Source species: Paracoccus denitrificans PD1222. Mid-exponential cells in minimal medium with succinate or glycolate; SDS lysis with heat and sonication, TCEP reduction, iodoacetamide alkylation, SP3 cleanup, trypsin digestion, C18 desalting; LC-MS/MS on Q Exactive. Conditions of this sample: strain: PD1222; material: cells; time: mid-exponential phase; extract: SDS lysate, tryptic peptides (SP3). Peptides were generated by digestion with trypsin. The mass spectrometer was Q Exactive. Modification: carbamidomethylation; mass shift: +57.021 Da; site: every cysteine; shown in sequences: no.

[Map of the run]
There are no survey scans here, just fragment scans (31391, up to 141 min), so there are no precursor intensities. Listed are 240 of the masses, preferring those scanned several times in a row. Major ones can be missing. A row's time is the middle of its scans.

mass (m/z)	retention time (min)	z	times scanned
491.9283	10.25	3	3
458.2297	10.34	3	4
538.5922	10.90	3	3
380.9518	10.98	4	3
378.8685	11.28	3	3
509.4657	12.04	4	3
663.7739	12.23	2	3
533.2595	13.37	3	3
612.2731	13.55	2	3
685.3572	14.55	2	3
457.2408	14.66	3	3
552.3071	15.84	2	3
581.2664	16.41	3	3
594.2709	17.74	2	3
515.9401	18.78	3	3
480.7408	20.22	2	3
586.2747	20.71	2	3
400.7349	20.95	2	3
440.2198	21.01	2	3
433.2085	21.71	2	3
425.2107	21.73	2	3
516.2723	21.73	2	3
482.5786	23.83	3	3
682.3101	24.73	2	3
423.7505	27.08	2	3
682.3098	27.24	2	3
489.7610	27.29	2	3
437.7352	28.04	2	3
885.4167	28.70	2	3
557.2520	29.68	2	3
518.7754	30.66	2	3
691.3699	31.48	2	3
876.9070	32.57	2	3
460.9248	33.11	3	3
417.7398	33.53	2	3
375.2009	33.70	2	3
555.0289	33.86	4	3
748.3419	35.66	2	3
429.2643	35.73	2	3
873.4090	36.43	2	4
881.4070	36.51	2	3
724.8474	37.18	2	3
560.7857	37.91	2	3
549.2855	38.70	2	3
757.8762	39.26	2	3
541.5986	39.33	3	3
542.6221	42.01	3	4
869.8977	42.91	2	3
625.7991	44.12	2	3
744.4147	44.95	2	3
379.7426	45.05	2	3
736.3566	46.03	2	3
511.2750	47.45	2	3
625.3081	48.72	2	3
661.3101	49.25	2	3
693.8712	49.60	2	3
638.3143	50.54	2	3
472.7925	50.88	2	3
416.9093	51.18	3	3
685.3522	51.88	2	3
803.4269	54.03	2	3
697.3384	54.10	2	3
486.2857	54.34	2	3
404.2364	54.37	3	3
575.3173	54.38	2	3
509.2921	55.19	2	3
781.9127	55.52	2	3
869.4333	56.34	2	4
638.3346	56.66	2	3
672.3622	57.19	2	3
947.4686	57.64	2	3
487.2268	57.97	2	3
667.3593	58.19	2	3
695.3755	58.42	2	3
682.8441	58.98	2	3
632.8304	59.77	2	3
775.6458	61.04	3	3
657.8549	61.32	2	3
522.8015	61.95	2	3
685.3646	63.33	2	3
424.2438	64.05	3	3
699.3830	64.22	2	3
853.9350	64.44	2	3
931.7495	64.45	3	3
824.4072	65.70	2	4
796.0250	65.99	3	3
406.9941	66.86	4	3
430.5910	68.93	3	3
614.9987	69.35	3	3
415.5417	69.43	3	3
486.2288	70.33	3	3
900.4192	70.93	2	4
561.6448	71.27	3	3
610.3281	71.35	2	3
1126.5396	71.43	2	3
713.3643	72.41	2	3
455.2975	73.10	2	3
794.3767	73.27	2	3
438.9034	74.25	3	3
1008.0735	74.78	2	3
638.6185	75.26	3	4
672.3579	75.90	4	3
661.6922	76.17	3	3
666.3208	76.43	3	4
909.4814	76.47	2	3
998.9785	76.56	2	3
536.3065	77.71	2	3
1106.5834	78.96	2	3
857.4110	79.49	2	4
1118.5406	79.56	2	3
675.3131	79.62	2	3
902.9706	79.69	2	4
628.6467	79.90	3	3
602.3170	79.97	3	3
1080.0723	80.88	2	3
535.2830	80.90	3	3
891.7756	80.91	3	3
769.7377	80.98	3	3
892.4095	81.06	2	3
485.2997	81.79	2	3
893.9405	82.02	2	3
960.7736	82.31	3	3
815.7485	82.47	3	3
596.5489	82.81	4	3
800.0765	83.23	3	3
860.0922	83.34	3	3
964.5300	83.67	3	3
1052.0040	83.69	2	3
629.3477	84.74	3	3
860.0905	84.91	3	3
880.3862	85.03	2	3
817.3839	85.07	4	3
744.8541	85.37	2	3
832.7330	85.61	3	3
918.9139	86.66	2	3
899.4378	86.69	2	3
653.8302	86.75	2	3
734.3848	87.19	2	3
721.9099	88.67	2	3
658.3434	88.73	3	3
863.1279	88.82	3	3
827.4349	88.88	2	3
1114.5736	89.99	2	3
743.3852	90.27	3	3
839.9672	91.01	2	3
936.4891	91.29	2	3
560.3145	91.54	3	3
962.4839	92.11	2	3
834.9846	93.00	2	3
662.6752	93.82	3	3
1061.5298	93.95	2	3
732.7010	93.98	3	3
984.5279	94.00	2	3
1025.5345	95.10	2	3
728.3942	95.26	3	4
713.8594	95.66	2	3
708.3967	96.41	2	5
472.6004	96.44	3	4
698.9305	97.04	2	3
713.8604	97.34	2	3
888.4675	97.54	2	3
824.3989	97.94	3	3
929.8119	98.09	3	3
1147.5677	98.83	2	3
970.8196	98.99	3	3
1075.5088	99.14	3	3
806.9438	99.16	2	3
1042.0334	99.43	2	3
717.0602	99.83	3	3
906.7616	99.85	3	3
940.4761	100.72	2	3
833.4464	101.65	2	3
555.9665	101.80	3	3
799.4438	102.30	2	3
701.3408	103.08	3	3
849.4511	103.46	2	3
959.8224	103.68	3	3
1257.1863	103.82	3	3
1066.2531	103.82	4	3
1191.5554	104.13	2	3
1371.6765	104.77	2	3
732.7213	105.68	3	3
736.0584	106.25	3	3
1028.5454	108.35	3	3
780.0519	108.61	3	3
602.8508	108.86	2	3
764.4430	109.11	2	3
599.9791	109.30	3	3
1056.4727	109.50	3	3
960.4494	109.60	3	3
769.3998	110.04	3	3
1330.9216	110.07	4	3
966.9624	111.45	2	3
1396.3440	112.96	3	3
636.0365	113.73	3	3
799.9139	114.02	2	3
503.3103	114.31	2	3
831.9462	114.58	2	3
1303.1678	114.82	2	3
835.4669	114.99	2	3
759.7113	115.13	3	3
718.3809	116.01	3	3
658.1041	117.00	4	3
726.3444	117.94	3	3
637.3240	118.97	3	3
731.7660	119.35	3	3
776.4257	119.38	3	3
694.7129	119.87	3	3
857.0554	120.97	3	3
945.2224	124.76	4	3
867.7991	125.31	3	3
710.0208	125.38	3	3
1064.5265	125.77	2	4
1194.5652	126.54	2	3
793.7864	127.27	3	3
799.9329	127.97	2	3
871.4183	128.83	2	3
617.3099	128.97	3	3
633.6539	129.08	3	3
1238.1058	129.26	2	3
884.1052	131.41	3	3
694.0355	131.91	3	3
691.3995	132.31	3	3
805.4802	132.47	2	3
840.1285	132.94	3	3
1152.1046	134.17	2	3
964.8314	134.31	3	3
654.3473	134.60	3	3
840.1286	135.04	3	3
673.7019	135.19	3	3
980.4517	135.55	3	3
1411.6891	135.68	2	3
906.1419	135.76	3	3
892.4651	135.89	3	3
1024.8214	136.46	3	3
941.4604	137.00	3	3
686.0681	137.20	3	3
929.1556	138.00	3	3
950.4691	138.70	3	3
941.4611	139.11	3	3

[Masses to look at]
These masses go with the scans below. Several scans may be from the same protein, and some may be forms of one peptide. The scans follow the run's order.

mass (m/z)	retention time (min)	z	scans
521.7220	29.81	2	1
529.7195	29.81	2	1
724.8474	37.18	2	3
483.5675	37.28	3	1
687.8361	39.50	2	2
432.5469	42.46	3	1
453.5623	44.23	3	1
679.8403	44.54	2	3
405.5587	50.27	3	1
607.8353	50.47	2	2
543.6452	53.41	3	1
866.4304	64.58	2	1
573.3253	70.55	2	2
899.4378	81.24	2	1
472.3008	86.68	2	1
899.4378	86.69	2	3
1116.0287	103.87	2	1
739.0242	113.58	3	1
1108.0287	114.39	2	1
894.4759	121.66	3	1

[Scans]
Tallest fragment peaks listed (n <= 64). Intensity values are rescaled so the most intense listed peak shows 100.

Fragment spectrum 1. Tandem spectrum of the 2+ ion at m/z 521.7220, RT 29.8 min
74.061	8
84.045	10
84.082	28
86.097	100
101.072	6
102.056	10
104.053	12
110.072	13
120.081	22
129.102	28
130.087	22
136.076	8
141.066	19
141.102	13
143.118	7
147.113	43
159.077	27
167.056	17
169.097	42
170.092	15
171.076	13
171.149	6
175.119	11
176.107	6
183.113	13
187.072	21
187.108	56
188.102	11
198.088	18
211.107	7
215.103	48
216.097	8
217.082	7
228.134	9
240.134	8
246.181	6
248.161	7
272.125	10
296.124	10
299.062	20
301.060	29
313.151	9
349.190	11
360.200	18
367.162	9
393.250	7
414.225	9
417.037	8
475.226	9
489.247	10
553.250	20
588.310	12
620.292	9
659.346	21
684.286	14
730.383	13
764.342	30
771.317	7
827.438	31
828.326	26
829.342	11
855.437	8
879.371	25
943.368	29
Peptide: VDGSMGM[+15.9949]AMK, highly likely
From: Sterol-binding domain protein (Pden_1830, A1B333)
Marked peaks: 84.082 (immonium K-NH3), 104.053 (immonium M), 129.102 (y1-H2O+), 130.087 (y1-NH3+), 147.113 (y1+), 187.108 (a2+), 215.103 (b2+), 272.125 (b3+), 349.190 (y3+), 489.247 (y5-CH4SO+), 553.250 (y5+), 620.292 (y6-CH4SO+), 684.286 (y6+), 764.342 (y8-CH4SO+), 771.317 (y7+), 879.371 (y9-CH4SO+), 943.368 (y9+)

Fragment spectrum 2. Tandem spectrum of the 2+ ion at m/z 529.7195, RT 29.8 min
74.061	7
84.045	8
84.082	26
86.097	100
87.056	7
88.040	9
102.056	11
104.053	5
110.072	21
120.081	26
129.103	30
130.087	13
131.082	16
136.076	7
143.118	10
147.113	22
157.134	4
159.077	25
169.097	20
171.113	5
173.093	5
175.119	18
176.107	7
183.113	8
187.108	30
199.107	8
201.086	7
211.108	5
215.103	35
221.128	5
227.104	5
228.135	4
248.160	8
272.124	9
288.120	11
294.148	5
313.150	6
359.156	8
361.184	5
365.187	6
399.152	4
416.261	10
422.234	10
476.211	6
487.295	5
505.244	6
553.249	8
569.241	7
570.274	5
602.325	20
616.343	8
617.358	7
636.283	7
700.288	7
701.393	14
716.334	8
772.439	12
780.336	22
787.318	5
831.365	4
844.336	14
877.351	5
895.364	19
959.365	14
Against scan 1, the neutral mass is about 16.00 Da heavier. Recurring here: that scan's b2+, b3+ and y1+. Shifted by that mass: that scan's y3+ to 365.187, y5+ to 569.241, y6+ to 700.288, y7+ to 787.318, y9+ to 959.365.
Peptide: VDGSMGM[+15.9949]AM[+15.9949]K, about even; VDGSM[+15.9949]GMAM[+15.9949]K, about even
From: Sterol-binding domain protein (Pden_1830, A1B333)
Marked peaks (top candidate): 84.082 (immonium K-NH3), 88.040 (immonium D), 104.053 (immonium M), 129.103 (y1-H2O+), 130.087 (y1-NH3+), 147.113 (y1+), 187.108 (a2+), 215.103 (b2+), 272.124 (b3+), 294.148 (y2+), 359.156 (b4+), 365.187 (y3+), 505.244 (y5-CH4SO+), 569.241 (y5+), 636.283 (y6-CH4SO+), 700.288 (y6+), 780.336 (y8-CH4SO+), 787.318 (y7+), 844.336 (y8+), 895.364 (y9-CH4SO+), 959.365 (y9+)
Another precursor seems to contribute: SAEAVADGLAR, charge 2, m/z 530.27; its peaks: 159.077 (b2+), 175.119 (y1+), 288.120 (b3+), 416.261 (y4+), 602.325 (y6+), 701.393 (y7+)

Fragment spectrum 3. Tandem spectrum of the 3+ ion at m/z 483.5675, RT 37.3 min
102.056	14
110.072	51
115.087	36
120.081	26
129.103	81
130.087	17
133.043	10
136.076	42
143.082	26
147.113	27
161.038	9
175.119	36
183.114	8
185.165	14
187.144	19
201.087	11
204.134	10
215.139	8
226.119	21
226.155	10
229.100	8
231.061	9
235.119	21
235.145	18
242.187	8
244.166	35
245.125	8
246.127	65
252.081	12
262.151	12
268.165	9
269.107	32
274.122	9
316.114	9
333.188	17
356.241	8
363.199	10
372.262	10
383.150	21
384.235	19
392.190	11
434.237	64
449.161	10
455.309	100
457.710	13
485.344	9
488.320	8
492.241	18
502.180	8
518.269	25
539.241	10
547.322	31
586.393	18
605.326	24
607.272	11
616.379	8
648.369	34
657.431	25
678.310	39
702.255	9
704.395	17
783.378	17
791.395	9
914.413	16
Peptide: AADDEAEVTLTASR, almost certain
From: Sterol-binding domain protein (Pden_1830, A1B333)
Marked peaks: 102.056 (immonium E), 115.087 (a2+), 143.082 (b2+), 175.119 (y1+), 245.125 (y2-NH3+), 262.151 (y2+), 316.114 (int DEA), 333.188 (y3+), 434.237 (y4+), 502.180 (b5+), 547.322 (y5+), 648.369 (y6+), 702.255 (b7+)

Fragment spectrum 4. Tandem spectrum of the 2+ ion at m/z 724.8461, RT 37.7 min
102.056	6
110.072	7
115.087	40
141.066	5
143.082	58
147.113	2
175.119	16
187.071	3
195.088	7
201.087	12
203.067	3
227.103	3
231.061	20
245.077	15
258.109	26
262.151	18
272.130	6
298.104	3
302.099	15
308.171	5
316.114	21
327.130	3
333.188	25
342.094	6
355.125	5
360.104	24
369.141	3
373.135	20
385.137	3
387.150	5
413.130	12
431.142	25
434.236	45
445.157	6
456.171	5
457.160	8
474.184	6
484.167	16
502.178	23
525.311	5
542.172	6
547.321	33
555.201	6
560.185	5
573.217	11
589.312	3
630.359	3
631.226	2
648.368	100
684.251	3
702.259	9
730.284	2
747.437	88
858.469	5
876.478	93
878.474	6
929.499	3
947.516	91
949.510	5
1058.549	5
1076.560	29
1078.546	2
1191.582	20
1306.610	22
The same neutral mass as scan 3, at another charge and at about the same time. Shared peaks include that scan's b5+, b7+, y1+, y2+, y3+, y4+, y5+ and y6+.
Peptide: AADDEAEVTLTASR, almost certain
From: Sterol-binding domain protein (Pden_1830, A1B333)
Marked peaks: 102.056 (immonium E), 115.087 (a2+), 143.082 (b2+), 175.119 (y1+), 187.071 (int AD), 201.087 (int EA), 203.067 (int DD-CO), 231.061 (int DD), 245.077 (int DE), 258.109 (b3+), 262.151 (y2+), 298.104 (int DEA-H2O), 302.099 (int ADD), 316.114 (int DEA), 333.188 (y3+), 342.094 (int DDE-H2O), 355.125 (b4-H2O+), 360.104 (int DDE), 373.135 (b4+), 431.142 (int ADDE), 434.236 (y4+), 445.157 (int DEAE), 474.184 (a5+), 484.167 (b5-H2O+), 502.178 (b5+), 547.321 (y5+), 555.201 (b6-H2O+), 573.217 (b6+), 630.359 (y6-H2O+), 648.368 (y6+), 684.251 (b7-H2O+), 702.259 (b7+), 747.437 (y7+), 858.469 (y8-H2O+), 876.478 (y8+), 929.499 (y9-H2O+), 947.516 (y9+), 1058.549 (y10-H2O+), 1076.560 (y10+), 1191.582 (y11+), 1306.610 (y12+)

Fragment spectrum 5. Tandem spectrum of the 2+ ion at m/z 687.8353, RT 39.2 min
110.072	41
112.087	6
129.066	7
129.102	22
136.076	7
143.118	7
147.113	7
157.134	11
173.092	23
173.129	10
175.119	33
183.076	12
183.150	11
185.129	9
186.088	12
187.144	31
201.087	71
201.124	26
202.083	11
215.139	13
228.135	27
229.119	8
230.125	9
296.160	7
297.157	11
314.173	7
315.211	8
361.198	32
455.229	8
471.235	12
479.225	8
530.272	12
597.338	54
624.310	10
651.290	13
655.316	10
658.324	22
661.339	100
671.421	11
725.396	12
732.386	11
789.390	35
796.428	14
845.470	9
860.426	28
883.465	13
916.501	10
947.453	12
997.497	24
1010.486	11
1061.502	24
Peptide: EALNSAQPELM[+15.9949]R, almost certain
From: Small ribosomal subunit protein bS20 (rpsT, A1BAN4)
Marked peaks: 112.087 (immonium R-NH3), 173.092 (a2+), 175.119 (y1+), 183.076 (b2-H2O+), 201.087 (b2+), 296.160 (b3-H2O+), 297.157 (int AQP), 314.173 (b3+), 597.338 (y5-CH4SO+), 661.339 (y5+), 725.396 (y6-CH4SO+), 789.390 (y6+), 796.428 (y7-CH4SO+), 860.426 (y7+), 883.465 (y8-CH4SO+), 947.453 (y8+), 1061.502 (y9+)

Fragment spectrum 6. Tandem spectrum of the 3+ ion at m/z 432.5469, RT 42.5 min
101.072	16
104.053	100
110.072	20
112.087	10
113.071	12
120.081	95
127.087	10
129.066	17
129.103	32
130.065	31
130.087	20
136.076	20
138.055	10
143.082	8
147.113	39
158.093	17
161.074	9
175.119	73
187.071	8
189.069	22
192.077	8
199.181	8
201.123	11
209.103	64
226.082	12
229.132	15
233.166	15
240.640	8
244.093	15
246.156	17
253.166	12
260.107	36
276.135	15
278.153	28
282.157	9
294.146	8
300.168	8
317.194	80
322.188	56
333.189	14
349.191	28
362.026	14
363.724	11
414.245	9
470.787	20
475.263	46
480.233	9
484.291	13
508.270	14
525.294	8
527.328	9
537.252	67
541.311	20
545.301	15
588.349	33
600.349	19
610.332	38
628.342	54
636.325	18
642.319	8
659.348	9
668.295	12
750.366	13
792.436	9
Peptide: LRVDGSMGMAMK, almost certain
From: Sterol-binding domain protein (Pden_1830, A1B333)
Marked peaks: 104.053 (immonium M), 112.087 (immonium R-NH3), 127.087 (b2-NH3++), 129.103 (y1-H2O+), 130.087 (y1-NH3+), 147.113 (y1+), 253.166 (b2-NH3+), 260.107 (int GMA), 278.153 (y2+), 349.191 (y3+), 480.233 (y4+), 484.291 (b4+), 537.252 (y5+), 541.311 (b5+), 600.349 (a6+), 610.332 (b6-H2O+), 628.342 (b6+), 668.295 (y6+)
Another precursor seems to contribute: AHIWQNLDAAR, charge 3, m/z 432.23; its peaks: 175.119 (y1+), 209.103 (b2+), 246.156 (y2+), 317.194 (y3+), 322.188 (b3+), 508.270 (b4+), 636.325 (b5+), 659.348 (y6+), 750.366 (b6+)

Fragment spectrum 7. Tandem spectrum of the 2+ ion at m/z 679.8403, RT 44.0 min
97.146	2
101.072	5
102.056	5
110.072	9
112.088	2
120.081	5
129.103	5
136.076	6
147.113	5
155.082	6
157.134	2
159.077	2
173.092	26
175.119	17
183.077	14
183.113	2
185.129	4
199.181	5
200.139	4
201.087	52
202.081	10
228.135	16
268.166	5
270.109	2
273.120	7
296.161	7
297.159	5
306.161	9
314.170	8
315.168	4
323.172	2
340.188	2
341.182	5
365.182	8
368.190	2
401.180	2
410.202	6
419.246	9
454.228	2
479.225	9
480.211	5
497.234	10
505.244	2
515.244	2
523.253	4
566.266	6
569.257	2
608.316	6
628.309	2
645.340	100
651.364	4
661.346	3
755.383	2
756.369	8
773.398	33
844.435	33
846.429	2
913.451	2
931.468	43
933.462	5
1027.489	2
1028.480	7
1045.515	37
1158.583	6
Against scan 5, the neutral mass is about 15.99 Da lighter. Recurring here: scan 5's b2+, b3+ and y1+. Shifted by that mass: scan 5's y5+ to 645.340, y6+ to 773.398, y7+ to 844.435, y8+ to 931.468, y9+ to 1045.515.
Peptide: EALNSAQPELMR, almost certain
From: Small ribosomal subunit protein bS20 (rpsT, A1BAN4)
Marked peaks: 101.072 (immonium Q), 102.056 (a1+), 112.088 (immonium R-NH3), 157.134 (int AL-CO), 159.077 (int SA), 173.092 (a2+), 175.119 (y1+), 183.077 (b2-H2O+), 185.129 (int AL), 200.139 (int LN-CO), 201.087 (b2+), 202.081 (int NS), 228.135 (int LN), 273.120 (int NSA), 296.161 (b3-H2O+), 297.159 (int AQP), 306.161 (y2+), 314.170 (b3+), 315.168 (int LNS), 340.188 (int PEL), 401.180 (int NSAQ), 410.202 (b4-H2O+), 419.246 (y3+), 497.234 (b5-H2O+), 515.244 (b5+), 523.253 (y9++), 569.257 (b6-NH3+), 628.309 (y5-NH3+), 645.340 (y5+), 755.383 (y6-H2O+), 756.369 (y6-NH3+), 773.398 (y6+), 844.435 (y7+), 913.451 (y8-H2O+), 931.468 (y8+), 1027.489 (y9-H2O+), 1028.480 (y9-NH3+), 1045.515 (y9+), 1158.583 (y10+)

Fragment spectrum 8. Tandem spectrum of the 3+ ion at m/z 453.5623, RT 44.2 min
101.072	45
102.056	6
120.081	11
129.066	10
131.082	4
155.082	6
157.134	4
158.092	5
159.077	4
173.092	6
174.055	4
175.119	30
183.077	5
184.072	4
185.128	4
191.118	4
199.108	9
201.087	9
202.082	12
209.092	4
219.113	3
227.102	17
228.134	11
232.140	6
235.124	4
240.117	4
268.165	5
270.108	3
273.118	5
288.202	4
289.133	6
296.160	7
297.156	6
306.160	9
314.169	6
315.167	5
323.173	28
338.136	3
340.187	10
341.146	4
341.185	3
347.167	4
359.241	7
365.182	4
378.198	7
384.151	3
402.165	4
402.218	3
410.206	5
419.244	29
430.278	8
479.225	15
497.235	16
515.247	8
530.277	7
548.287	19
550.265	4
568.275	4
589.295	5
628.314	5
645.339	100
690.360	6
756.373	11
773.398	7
Same neutral mass as scan 7, at another charge and at about the same time. Shared peaks include that scan's b2+, b3+, b5+, y1+, y2+, y3+, y5+ and y6+.
Peptide: EALNSAQPELMR, almost certain
From: Small ribosomal subunit protein bS20 (rpsT, A1BAN4)
Marked peaks: 101.072 (immonium Q), 102.056 (a1+), 131.082 (int SA-CO), 157.134 (int AL-CO), 158.092 (y1-NH3+), 159.077 (int SA), 173.092 (a2+), 175.119 (y1+), 183.077 (b2-H2O+), 184.072 (int NS-H2O), 185.128 (int AL), 199.108 (int PE-CO), 201.087 (b2+), 202.082 (int NS), 209.092 (int PE-H2O), 227.102 (int PE), 228.134 (int LN), 273.118 (int NSA), 289.133 (y2-NH3+), 296.160 (b3-H2O+), 297.156 (int AQP), 306.160 (y2+), 314.169 (b3+), 315.167 (int LNS), 323.173 (y5++), 340.187 (int PEL), 378.198 (y6-H2O++), 402.218 (y3-NH3+), 410.206 (b4-H2O+), 419.244 (y3+), 497.235 (b5-H2O+), 515.247 (b5+), 530.277 (y4-H2O+), 548.287 (y4+), 568.275 (b6-H2O+), 628.314 (y5-NH3+), 645.339 (y5+), 756.373 (y6-NH3+), 773.398 (y6+)

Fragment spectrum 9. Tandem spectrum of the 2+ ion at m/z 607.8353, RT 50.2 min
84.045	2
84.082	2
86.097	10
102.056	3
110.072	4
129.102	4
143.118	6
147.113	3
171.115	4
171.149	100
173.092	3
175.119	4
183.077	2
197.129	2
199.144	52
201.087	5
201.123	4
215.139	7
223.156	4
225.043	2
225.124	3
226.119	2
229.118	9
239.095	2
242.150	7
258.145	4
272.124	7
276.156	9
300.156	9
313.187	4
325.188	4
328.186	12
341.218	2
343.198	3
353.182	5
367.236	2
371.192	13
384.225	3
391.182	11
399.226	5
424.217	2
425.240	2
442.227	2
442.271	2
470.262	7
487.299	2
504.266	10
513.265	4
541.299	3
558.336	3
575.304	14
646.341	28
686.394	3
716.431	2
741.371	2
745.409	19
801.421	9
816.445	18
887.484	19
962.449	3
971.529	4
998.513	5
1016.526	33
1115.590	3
Peptide: VVEAAVAALDEK, almost certain
From: Sterol-binding domain protein (Pden_1830, A1B333)
Marked peaks: 84.045 (immonium E-H2O), 84.082 (immonium K-NH3), 86.097 (immonium L/I), 102.056 (immonium E), 129.102 (y1-H2O+), 147.113 (y1+), 171.149 (a2+), 173.092 (int EA-CO), 183.077 (int EA-H2O), 199.144 (b2+), 201.087 (int EA), 201.123 (int VE-CO), 229.118 (int VE), 242.150 (int AAV), 258.145 (y2-H2O+), 272.124 (int EAA), 276.156 (y2+), 300.156 (int VEA), 313.187 (int AAVA), 328.186 (b3+), 371.192 (int VEAA), 391.182 (y3+), 399.226 (b4+), 470.262 (b5+), 504.266 (y4+), 575.304 (y5+), 646.341 (y6+), 745.409 (y7+), 816.445 (y8+), 887.484 (y9+), 998.513 (y10-H2O+), 1016.526 (y10+), 1115.590 (y11+)

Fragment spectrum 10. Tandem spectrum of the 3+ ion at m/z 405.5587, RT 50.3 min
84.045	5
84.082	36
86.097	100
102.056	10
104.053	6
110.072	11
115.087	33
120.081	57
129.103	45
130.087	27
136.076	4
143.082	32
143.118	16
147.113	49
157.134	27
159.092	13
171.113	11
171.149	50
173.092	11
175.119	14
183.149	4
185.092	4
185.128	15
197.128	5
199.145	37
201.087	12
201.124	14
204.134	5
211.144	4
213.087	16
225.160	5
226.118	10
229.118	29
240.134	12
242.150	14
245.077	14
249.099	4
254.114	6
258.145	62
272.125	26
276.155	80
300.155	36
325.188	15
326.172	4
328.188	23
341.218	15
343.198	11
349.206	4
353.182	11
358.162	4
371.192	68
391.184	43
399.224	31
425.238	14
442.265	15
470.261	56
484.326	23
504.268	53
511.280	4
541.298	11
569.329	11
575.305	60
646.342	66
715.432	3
The same neutral mass as scan 9, at another charge and at about the same time. Shared peaks include scan 9's b4+, b5+, y1+, y2+, y3+, y4+, y5+ and y6+.
Peptide: VVEAAVAALDEK, almost certain
From: Sterol-binding domain protein (Pden_1830, A1B333)
Marked peaks: 84.045 (immonium E-H2O), 84.082 (immonium K-NH3), 86.097 (immonium L/I), 102.056 (immonium E), 115.087 (int AA-CO), 129.103 (y1-H2O+), 130.087 (y1-NH3+), 143.082 (int AA), 143.118 (int AV-CO), 147.113 (y1+), 157.134 (int AL-CO), 171.113 (int AV), 171.149 (a2+), 173.092 (int EA-CO), 185.128 (int AL), 199.145 (b2+), 201.087 (int EA), 201.124 (int VE-CO), 229.118 (int VE), 242.150 (int AAV), 245.077 (int DE), 254.114 (int EAA-H2O), 258.145 (y2-H2O+), 272.125 (int EAA), 276.155 (y2+), 300.155 (int VEA), 328.188 (b3+), 358.162 (int LDE), 371.192 (int VEAA), 391.184 (y3+), 399.224 (b4+), 442.265 (a5+), 470.261 (b5+), 504.268 (y4+), 569.329 (b6+), 575.305 (y5+), 646.342 (y6+)

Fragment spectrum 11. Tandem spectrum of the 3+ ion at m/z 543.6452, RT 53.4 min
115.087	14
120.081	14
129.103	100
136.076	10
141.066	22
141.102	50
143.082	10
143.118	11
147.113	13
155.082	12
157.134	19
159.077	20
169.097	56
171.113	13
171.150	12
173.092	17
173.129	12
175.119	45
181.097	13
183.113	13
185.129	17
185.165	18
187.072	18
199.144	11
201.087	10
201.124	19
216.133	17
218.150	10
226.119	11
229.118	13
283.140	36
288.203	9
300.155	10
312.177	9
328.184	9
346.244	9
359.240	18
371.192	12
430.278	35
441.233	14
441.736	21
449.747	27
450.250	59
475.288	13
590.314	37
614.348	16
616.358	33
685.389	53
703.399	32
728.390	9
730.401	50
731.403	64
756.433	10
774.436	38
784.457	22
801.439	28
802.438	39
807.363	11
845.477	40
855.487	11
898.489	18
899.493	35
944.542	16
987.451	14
Peptide: SKVVEAAVAALDEKAK, almost certain
From: Sterol-binding domain protein (Pden_1830, A1B333)
Marked peaks: 129.103 (y1-H2O+), 147.113 (y1+), 201.124 (y2-NH3+), 216.133 (b2+), 218.150 (y2+), 300.155 (int VEA), 346.244 (y3+), 371.192 (int VEAA), 475.288 (y4+), 590.314 (y5+), 614.348 (b6+), 685.389 (b7+), 703.399 (y6+), 774.436 (y7+), 784.457 (b8+), 845.477 (y8+), 855.487 (b9+), 944.542 (y9+)
Another precursor seems to contribute: ADPANWAALR, charge 2, m/z 542.78; its peaks: 175.119 (y1+), 187.072 (b2+), 288.203 (y2+), 359.240 (y3+), 430.278 (y4+), 616.358 (y5+), 730.401 (y6+), 801.439 (y7+), 898.489 (y8+)

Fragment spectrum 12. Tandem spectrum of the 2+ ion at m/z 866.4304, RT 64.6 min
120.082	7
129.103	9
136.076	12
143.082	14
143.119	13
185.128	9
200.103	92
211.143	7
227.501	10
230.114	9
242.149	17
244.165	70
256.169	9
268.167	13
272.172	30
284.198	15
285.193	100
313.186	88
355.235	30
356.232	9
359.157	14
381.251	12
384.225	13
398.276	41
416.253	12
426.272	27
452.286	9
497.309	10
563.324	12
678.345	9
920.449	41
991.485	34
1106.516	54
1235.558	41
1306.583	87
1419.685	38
Peptide: AAGLLAEDAGNADFTAPK, almost certain
From: 3-oxo-tetronate kinase (Pden_3383, A1B7G2)
Marked peaks: 120.082 (immonium F), 129.103 (y1-H2O+), 143.082 (b2+), 185.128 (int LA), 200.103 (b3+), 242.149 (int AGL), 244.165 (y2+), 284.198 (int GLL), 285.193 (a4+), 313.186 (b4+), 355.235 (int AGLL), 398.276 (a5+), 416.253 (y4+), 426.272 (b5+), 497.309 (b6+), 563.324 (y5+), 678.345 (y6+), 920.449 (y9+), 991.485 (y10+), 1106.516 (y11+), 1235.558 (y12+), 1306.583 (y13+), 1419.685 (y14+)

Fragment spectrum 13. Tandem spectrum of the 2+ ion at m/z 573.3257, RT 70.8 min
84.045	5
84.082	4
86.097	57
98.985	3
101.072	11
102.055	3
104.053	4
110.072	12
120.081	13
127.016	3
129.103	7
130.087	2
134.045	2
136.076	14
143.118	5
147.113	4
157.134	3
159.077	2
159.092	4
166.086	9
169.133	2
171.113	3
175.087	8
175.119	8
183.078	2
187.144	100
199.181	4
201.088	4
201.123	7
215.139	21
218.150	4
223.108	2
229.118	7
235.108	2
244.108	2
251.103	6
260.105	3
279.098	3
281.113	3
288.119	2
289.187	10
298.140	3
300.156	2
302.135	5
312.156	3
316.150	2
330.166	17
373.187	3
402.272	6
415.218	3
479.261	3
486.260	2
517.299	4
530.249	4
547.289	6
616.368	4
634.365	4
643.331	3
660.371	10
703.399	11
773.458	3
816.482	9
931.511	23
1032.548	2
Peptide: TLDLSVDIAAK, highly likely
Marked peaks: 84.082 (immonium K-NH3), 86.097 (immonium L/I), 129.103 (y1-H2O+), 130.087 (y1-NH3+), 147.113 (y1+), 187.144 (a2+), 201.123 (y2-NH3+), 215.139 (b2+), 218.150 (y2+), 229.118 (int LD), 289.187 (y3+), 298.140 (int DLS-H2O), 300.156 (int DIA), 302.135 (int SVD), 312.156 (b3-H2O+), 316.150 (int DLS), 330.166 (b3+), 402.272 (y4+), 415.218 (int DLSV), 517.299 (y5+), 616.368 (y6+), 703.399 (y7+), 816.482 (y8+), 931.511 (y9+)

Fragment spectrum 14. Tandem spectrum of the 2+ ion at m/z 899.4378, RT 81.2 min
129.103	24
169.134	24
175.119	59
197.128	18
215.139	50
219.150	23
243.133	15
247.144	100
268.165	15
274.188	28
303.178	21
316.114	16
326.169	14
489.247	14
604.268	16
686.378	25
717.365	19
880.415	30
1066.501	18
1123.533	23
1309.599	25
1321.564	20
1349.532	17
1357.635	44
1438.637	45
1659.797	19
Peptide: FVIEGEGSVYIDADGAR, almost certain
From: Sterol-binding domain protein (Pden_1830, A1B333)
Marked peaks: 175.119 (y1+), 215.139 (int IE-CO), 219.150 (a2+), 243.133 (int IE), 247.144 (b2+), 303.178 (y3+), 316.114 (int EGE), 489.247 (y5+), 604.268 (y6+), 880.415 (y8+), 1066.501 (y10+), 1123.533 (y11+), 1309.599 (y13+), 1438.637 (y14+)

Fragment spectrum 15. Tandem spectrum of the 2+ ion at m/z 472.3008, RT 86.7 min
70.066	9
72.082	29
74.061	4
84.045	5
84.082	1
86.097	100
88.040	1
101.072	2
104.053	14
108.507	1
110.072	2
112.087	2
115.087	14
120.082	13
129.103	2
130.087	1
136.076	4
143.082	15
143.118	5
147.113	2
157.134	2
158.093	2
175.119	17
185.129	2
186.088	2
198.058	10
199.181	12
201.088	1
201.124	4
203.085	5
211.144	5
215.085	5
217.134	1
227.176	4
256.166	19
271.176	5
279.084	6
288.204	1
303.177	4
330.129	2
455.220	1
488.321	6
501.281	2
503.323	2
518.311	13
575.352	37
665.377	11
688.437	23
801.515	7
Peptide: AALLSSLLR, almost certain
From: Aminoglycoside (3'') (9) adenylyltransferase (Pden_4803, A1BBH0)
Marked peaks: 86.097 (immonium L/I), 112.087 (immonium R-NH3), 115.087 (a2+), 143.082 (b2+), 157.134 (int AL-CO), 158.093 (y1-NH3+), 175.119 (y1+), 185.129 (int AL), 199.181 (int LL-CO), 201.124 (int LS), 227.176 (int LL), 256.166 (b3+), 271.176 (y2-NH3+), 288.204 (y2+), 488.321 (y4+), 575.352 (y5+), 688.437 (y6+), 801.515 (y7+)

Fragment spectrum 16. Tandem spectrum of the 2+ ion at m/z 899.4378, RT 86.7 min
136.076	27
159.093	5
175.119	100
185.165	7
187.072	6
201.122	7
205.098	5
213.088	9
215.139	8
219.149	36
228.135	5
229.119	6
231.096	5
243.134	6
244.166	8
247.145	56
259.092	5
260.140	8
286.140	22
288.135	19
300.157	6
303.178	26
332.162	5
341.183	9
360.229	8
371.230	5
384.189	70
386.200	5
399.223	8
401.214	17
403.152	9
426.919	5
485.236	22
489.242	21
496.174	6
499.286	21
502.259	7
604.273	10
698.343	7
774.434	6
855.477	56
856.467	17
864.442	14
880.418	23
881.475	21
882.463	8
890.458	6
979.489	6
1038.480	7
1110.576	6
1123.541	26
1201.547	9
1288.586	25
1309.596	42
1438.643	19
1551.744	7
The same precursor as scan 14, but 5 min later. Recurring here: scan 14's y1+, y3+, y5+, y6+, y8+, y11+, y13+ and y14+.
Peptide: FVIEGEGSVYIDADGAR, almost certain
From: Sterol-binding domain protein (Pden_1830, A1B333)
Marked peaks: 136.076 (immonium Y), 175.119 (y1+), 187.072 (int EG), 201.122 (int ID-CO), 215.139 (int IE-CO), 219.149 (a2+), 229.119 (int ID), 243.134 (int IE), 247.145 (b2+), 300.157 (int IEG), 303.178 (y3+), 360.229 (b3+), 399.223 (int VIEG), 489.242 (y5+), 604.273 (y6+), 880.418 (y8+), 979.489 (y9+), 1123.541 (y11+), 1309.596 (y13+), 1438.643 (y14+), 1551.744 (y15+)

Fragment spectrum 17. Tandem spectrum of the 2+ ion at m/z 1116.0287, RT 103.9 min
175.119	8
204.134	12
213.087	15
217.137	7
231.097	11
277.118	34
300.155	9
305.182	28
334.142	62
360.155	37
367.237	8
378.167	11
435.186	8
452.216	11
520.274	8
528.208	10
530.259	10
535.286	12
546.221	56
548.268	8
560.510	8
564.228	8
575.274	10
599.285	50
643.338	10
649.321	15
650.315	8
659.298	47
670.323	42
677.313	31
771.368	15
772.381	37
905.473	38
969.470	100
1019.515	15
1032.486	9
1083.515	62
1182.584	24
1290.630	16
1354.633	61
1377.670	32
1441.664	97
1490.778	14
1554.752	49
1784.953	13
Peptide: ETFEGLLSGDVNPTTAFM[+15.9949]TGK, almost certain
From: Sterol-binding domain protein (Pden_1830, A1B333)
Marked peaks: 204.134 (y2+), 213.087 (b2-H2O+), 231.097 (b2+), 277.118 (int FE), 300.155 (int EGL), 305.182 (y3+), 334.142 (int FEG), 360.155 (b3-H2O+), 378.167 (b3+), 435.186 (y4-NH3+), 452.216 (y4+), 535.286 (y5-CH4SO+), 546.221 (b5-H2O+), 564.228 (b5+), 599.285 (y5+), 649.321 (a6+), 659.298 (b6-H2O+), 670.323 (y6+), 677.313 (b6+), 771.368 (y7+), 772.381 (b7-H2O+), 905.473 (y9-CH4SO+), 969.470 (y9+), 1019.515 (y10-CH4SO+), 1083.515 (y10+), 1182.584 (y11+), 1290.630 (y13-CH4SO+), 1354.633 (y13+), 1377.670 (y14-CH4SO+), 1441.664 (y14+), 1554.752 (y15+)

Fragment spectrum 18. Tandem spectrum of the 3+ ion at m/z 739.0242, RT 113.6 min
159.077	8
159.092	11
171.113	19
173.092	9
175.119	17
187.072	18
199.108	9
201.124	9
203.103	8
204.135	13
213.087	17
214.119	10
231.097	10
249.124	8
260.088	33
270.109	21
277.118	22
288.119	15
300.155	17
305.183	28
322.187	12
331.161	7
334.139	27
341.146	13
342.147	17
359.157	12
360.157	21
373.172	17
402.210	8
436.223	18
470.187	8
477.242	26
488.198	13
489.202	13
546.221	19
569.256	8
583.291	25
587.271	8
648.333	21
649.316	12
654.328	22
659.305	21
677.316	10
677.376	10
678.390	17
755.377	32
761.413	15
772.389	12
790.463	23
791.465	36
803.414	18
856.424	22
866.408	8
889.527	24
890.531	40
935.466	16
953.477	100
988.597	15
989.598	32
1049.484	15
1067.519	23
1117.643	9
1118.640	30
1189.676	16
Compared with scan 17, this peptide measures about 15.99 Da lighter. The peaks in common include scan 17's b2+, b6+, y2+ and y3+. Shifted by that mass: scan 17's y4+ to 436.223, y5+ to 583.291, y6+ to 654.328, y7+ to 755.377, y9+ to 953.477.
Peptide: ETFEGLLSGDVNPTTAFMTGK, almost certain
From: Sterol-binding domain protein (Pden_1830, A1B333)
Marked peaks: 159.077 (int TG), 171.113 (int GL), 173.092 (int TA), 199.108 (int PT), 201.124 (int LS), 203.103 (a2+), 204.135 (y2+), 213.087 (b2-H2O+), 214.119 (int VN), 231.097 (b2+), 249.124 (int TF), 260.088 (int SGD), 277.118 (int FE), 300.155 (int EGL), 305.183 (y3+), 334.139 (int FEG), 360.157 (b3-H2O+), 373.172 (int LSGD), 436.223 (y4+), 477.242 (y9++), 489.202 (b4-H2O+), 546.221 (b5-H2O+), 583.291 (y5+), 649.316 (a6+), 654.328 (y6+), 659.305 (b6-H2O+), 677.316 (b6+), 755.377 (y7+), 772.389 (b7-H2O+), 856.424 (y8+), 935.466 (y9-H2O+), 953.477 (y9+), 1049.484 (b10+), 1067.519 (y10+)
Another precursor seems to contribute: DATAEVVLNQLFR, charge 2, m/z 738.40; its peaks: 175.119 (y1+), 187.072 (b2+), 288.119 (b3+), 322.187 (y2+), 359.157 (b4+), 488.198 (b5+), 587.271 (b6+), 677.376 (y5+), 889.527 (y7+), 988.597 (y8+), 1117.643 (y9+)

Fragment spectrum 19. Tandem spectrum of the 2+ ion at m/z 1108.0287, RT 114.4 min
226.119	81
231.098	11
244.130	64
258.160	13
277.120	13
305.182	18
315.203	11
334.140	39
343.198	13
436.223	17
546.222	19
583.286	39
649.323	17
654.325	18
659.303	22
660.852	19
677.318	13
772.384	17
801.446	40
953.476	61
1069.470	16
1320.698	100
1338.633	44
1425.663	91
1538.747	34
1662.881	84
Same neutral mass as scan 18, in a different charge state. Shared peaks include scan 18's b2+, b6+, y3+, y4+, y5+, y6+ and y9+.
Peptide: ETFEGLLSGDVNPTTAFMTGK, highly likely
From: Sterol-binding domain protein (Pden_1830, A1B333)
Marked peaks: 231.098 (b2+), 277.120 (int FE), 305.182 (y3+), 334.140 (int FEG), 436.223 (y4+), 546.222 (b5-H2O+), 583.286 (y5+), 649.323 (a6+), 654.325 (y6+), 659.303 (b6-H2O+), 677.318 (b6+), 772.384 (b7-H2O+), 953.476 (y9+), 1338.633 (y13+), 1425.663 (y14+), 1538.747 (y15+)

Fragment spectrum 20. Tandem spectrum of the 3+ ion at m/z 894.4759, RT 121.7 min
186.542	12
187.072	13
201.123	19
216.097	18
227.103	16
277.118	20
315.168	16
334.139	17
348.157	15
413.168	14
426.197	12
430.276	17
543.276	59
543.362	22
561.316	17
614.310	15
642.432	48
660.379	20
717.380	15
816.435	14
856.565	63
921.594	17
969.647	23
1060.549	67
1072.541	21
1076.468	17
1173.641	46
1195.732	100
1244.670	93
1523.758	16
Peptide: DAFEAGEKPMPAQNPELTLVLALAR, highly likely
From: Aminoglycoside (3'') (9) adenylyltransferase (Pden_4803, A1BBH0)
Marked peaks: 187.072 (b2+), 315.168 (int GEK), 334.139 (b3+), 348.157 (int AFE), 430.276 (y4+), 543.362 (y5+), 642.432 (y6+), 856.565 (y8+), 969.647 (y9+), 1076.468 (b10+), 1195.732 (y11+)

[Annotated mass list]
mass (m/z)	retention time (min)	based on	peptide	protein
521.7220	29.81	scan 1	VDGSMGM[+15.9949]AMK	Sterol-binding domain protein (A1B333)
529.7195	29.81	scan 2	VDGSMGM[+15.9949]AM[+15.9949]K (site uncertain)	Sterol-binding domain protein (A1B333)
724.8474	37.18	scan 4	AADDEAEVTLTASR	Sterol-binding domain protein (A1B333)
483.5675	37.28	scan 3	AADDEAEVTLTASR	Sterol-binding domain protein (A1B333)
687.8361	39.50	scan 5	EALNSAQPELM[+15.9949]R	rpsT
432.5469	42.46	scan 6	LRVDGSMGMAMK	Sterol-binding domain protein (A1B333)
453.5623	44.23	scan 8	EALNSAQPELMR	rpsT
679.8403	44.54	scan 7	EALNSAQPELMR	rpsT
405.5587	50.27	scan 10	VVEAAVAALDEK	Sterol-binding domain protein (A1B333)
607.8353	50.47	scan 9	VVEAAVAALDEK	Sterol-binding domain protein (A1B333)
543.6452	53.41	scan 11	SKVVEAAVAALDEKAK	Sterol-binding domain protein (A1B333)
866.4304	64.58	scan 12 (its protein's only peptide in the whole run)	AAGLLAEDAGNADFTAPK	3-oxo-tetronate kinase (A1B7G2) (rests on one peptide)
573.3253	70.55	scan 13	TLDLSVDIAAK	-
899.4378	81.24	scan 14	FVIEGEGSVYIDADGAR	Sterol-binding domain protein (A1B333)
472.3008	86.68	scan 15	AALLSSLLR	Aminoglycoside (3'') (9) adenylyltransferase (A1BBH0)
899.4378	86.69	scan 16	FVIEGEGSVYIDADGAR	Sterol-binding domain protein (A1B333)
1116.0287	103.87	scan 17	ETFEGLLSGDVNPTTAFM[+15.9949]TGK	Sterol-binding domain protein (A1B333)
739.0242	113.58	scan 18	ETFEGLLSGDVNPTTAFMTGK	Sterol-binding domain protein (A1B333)
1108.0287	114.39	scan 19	ETFEGLLSGDVNPTTAFMTGK	Sterol-binding domain protein (A1B333)
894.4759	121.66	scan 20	DAFEAGEKPMPAQNPELTLVLALAR	Aminoglycoside (3'') (9) adenylyltransferase (A1BBH0)

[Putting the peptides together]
- Scans 1, 2, 3, 4, 6, 9, 10, 11, 14, 16, 17, 18 and 19: 7 peptides of Sterol-binding domain protein (Pden_1830, A1B333). These scans cover residues 2-17 and 25-88 of its 94 residues.
- Scans 15 and 20: 2 peptides of Aminoglycoside (3'') (9) adenylyltransferase (Pden_4803, A1BBH0). These scans cover residues 37-45 and 89-113 of its 236 residues.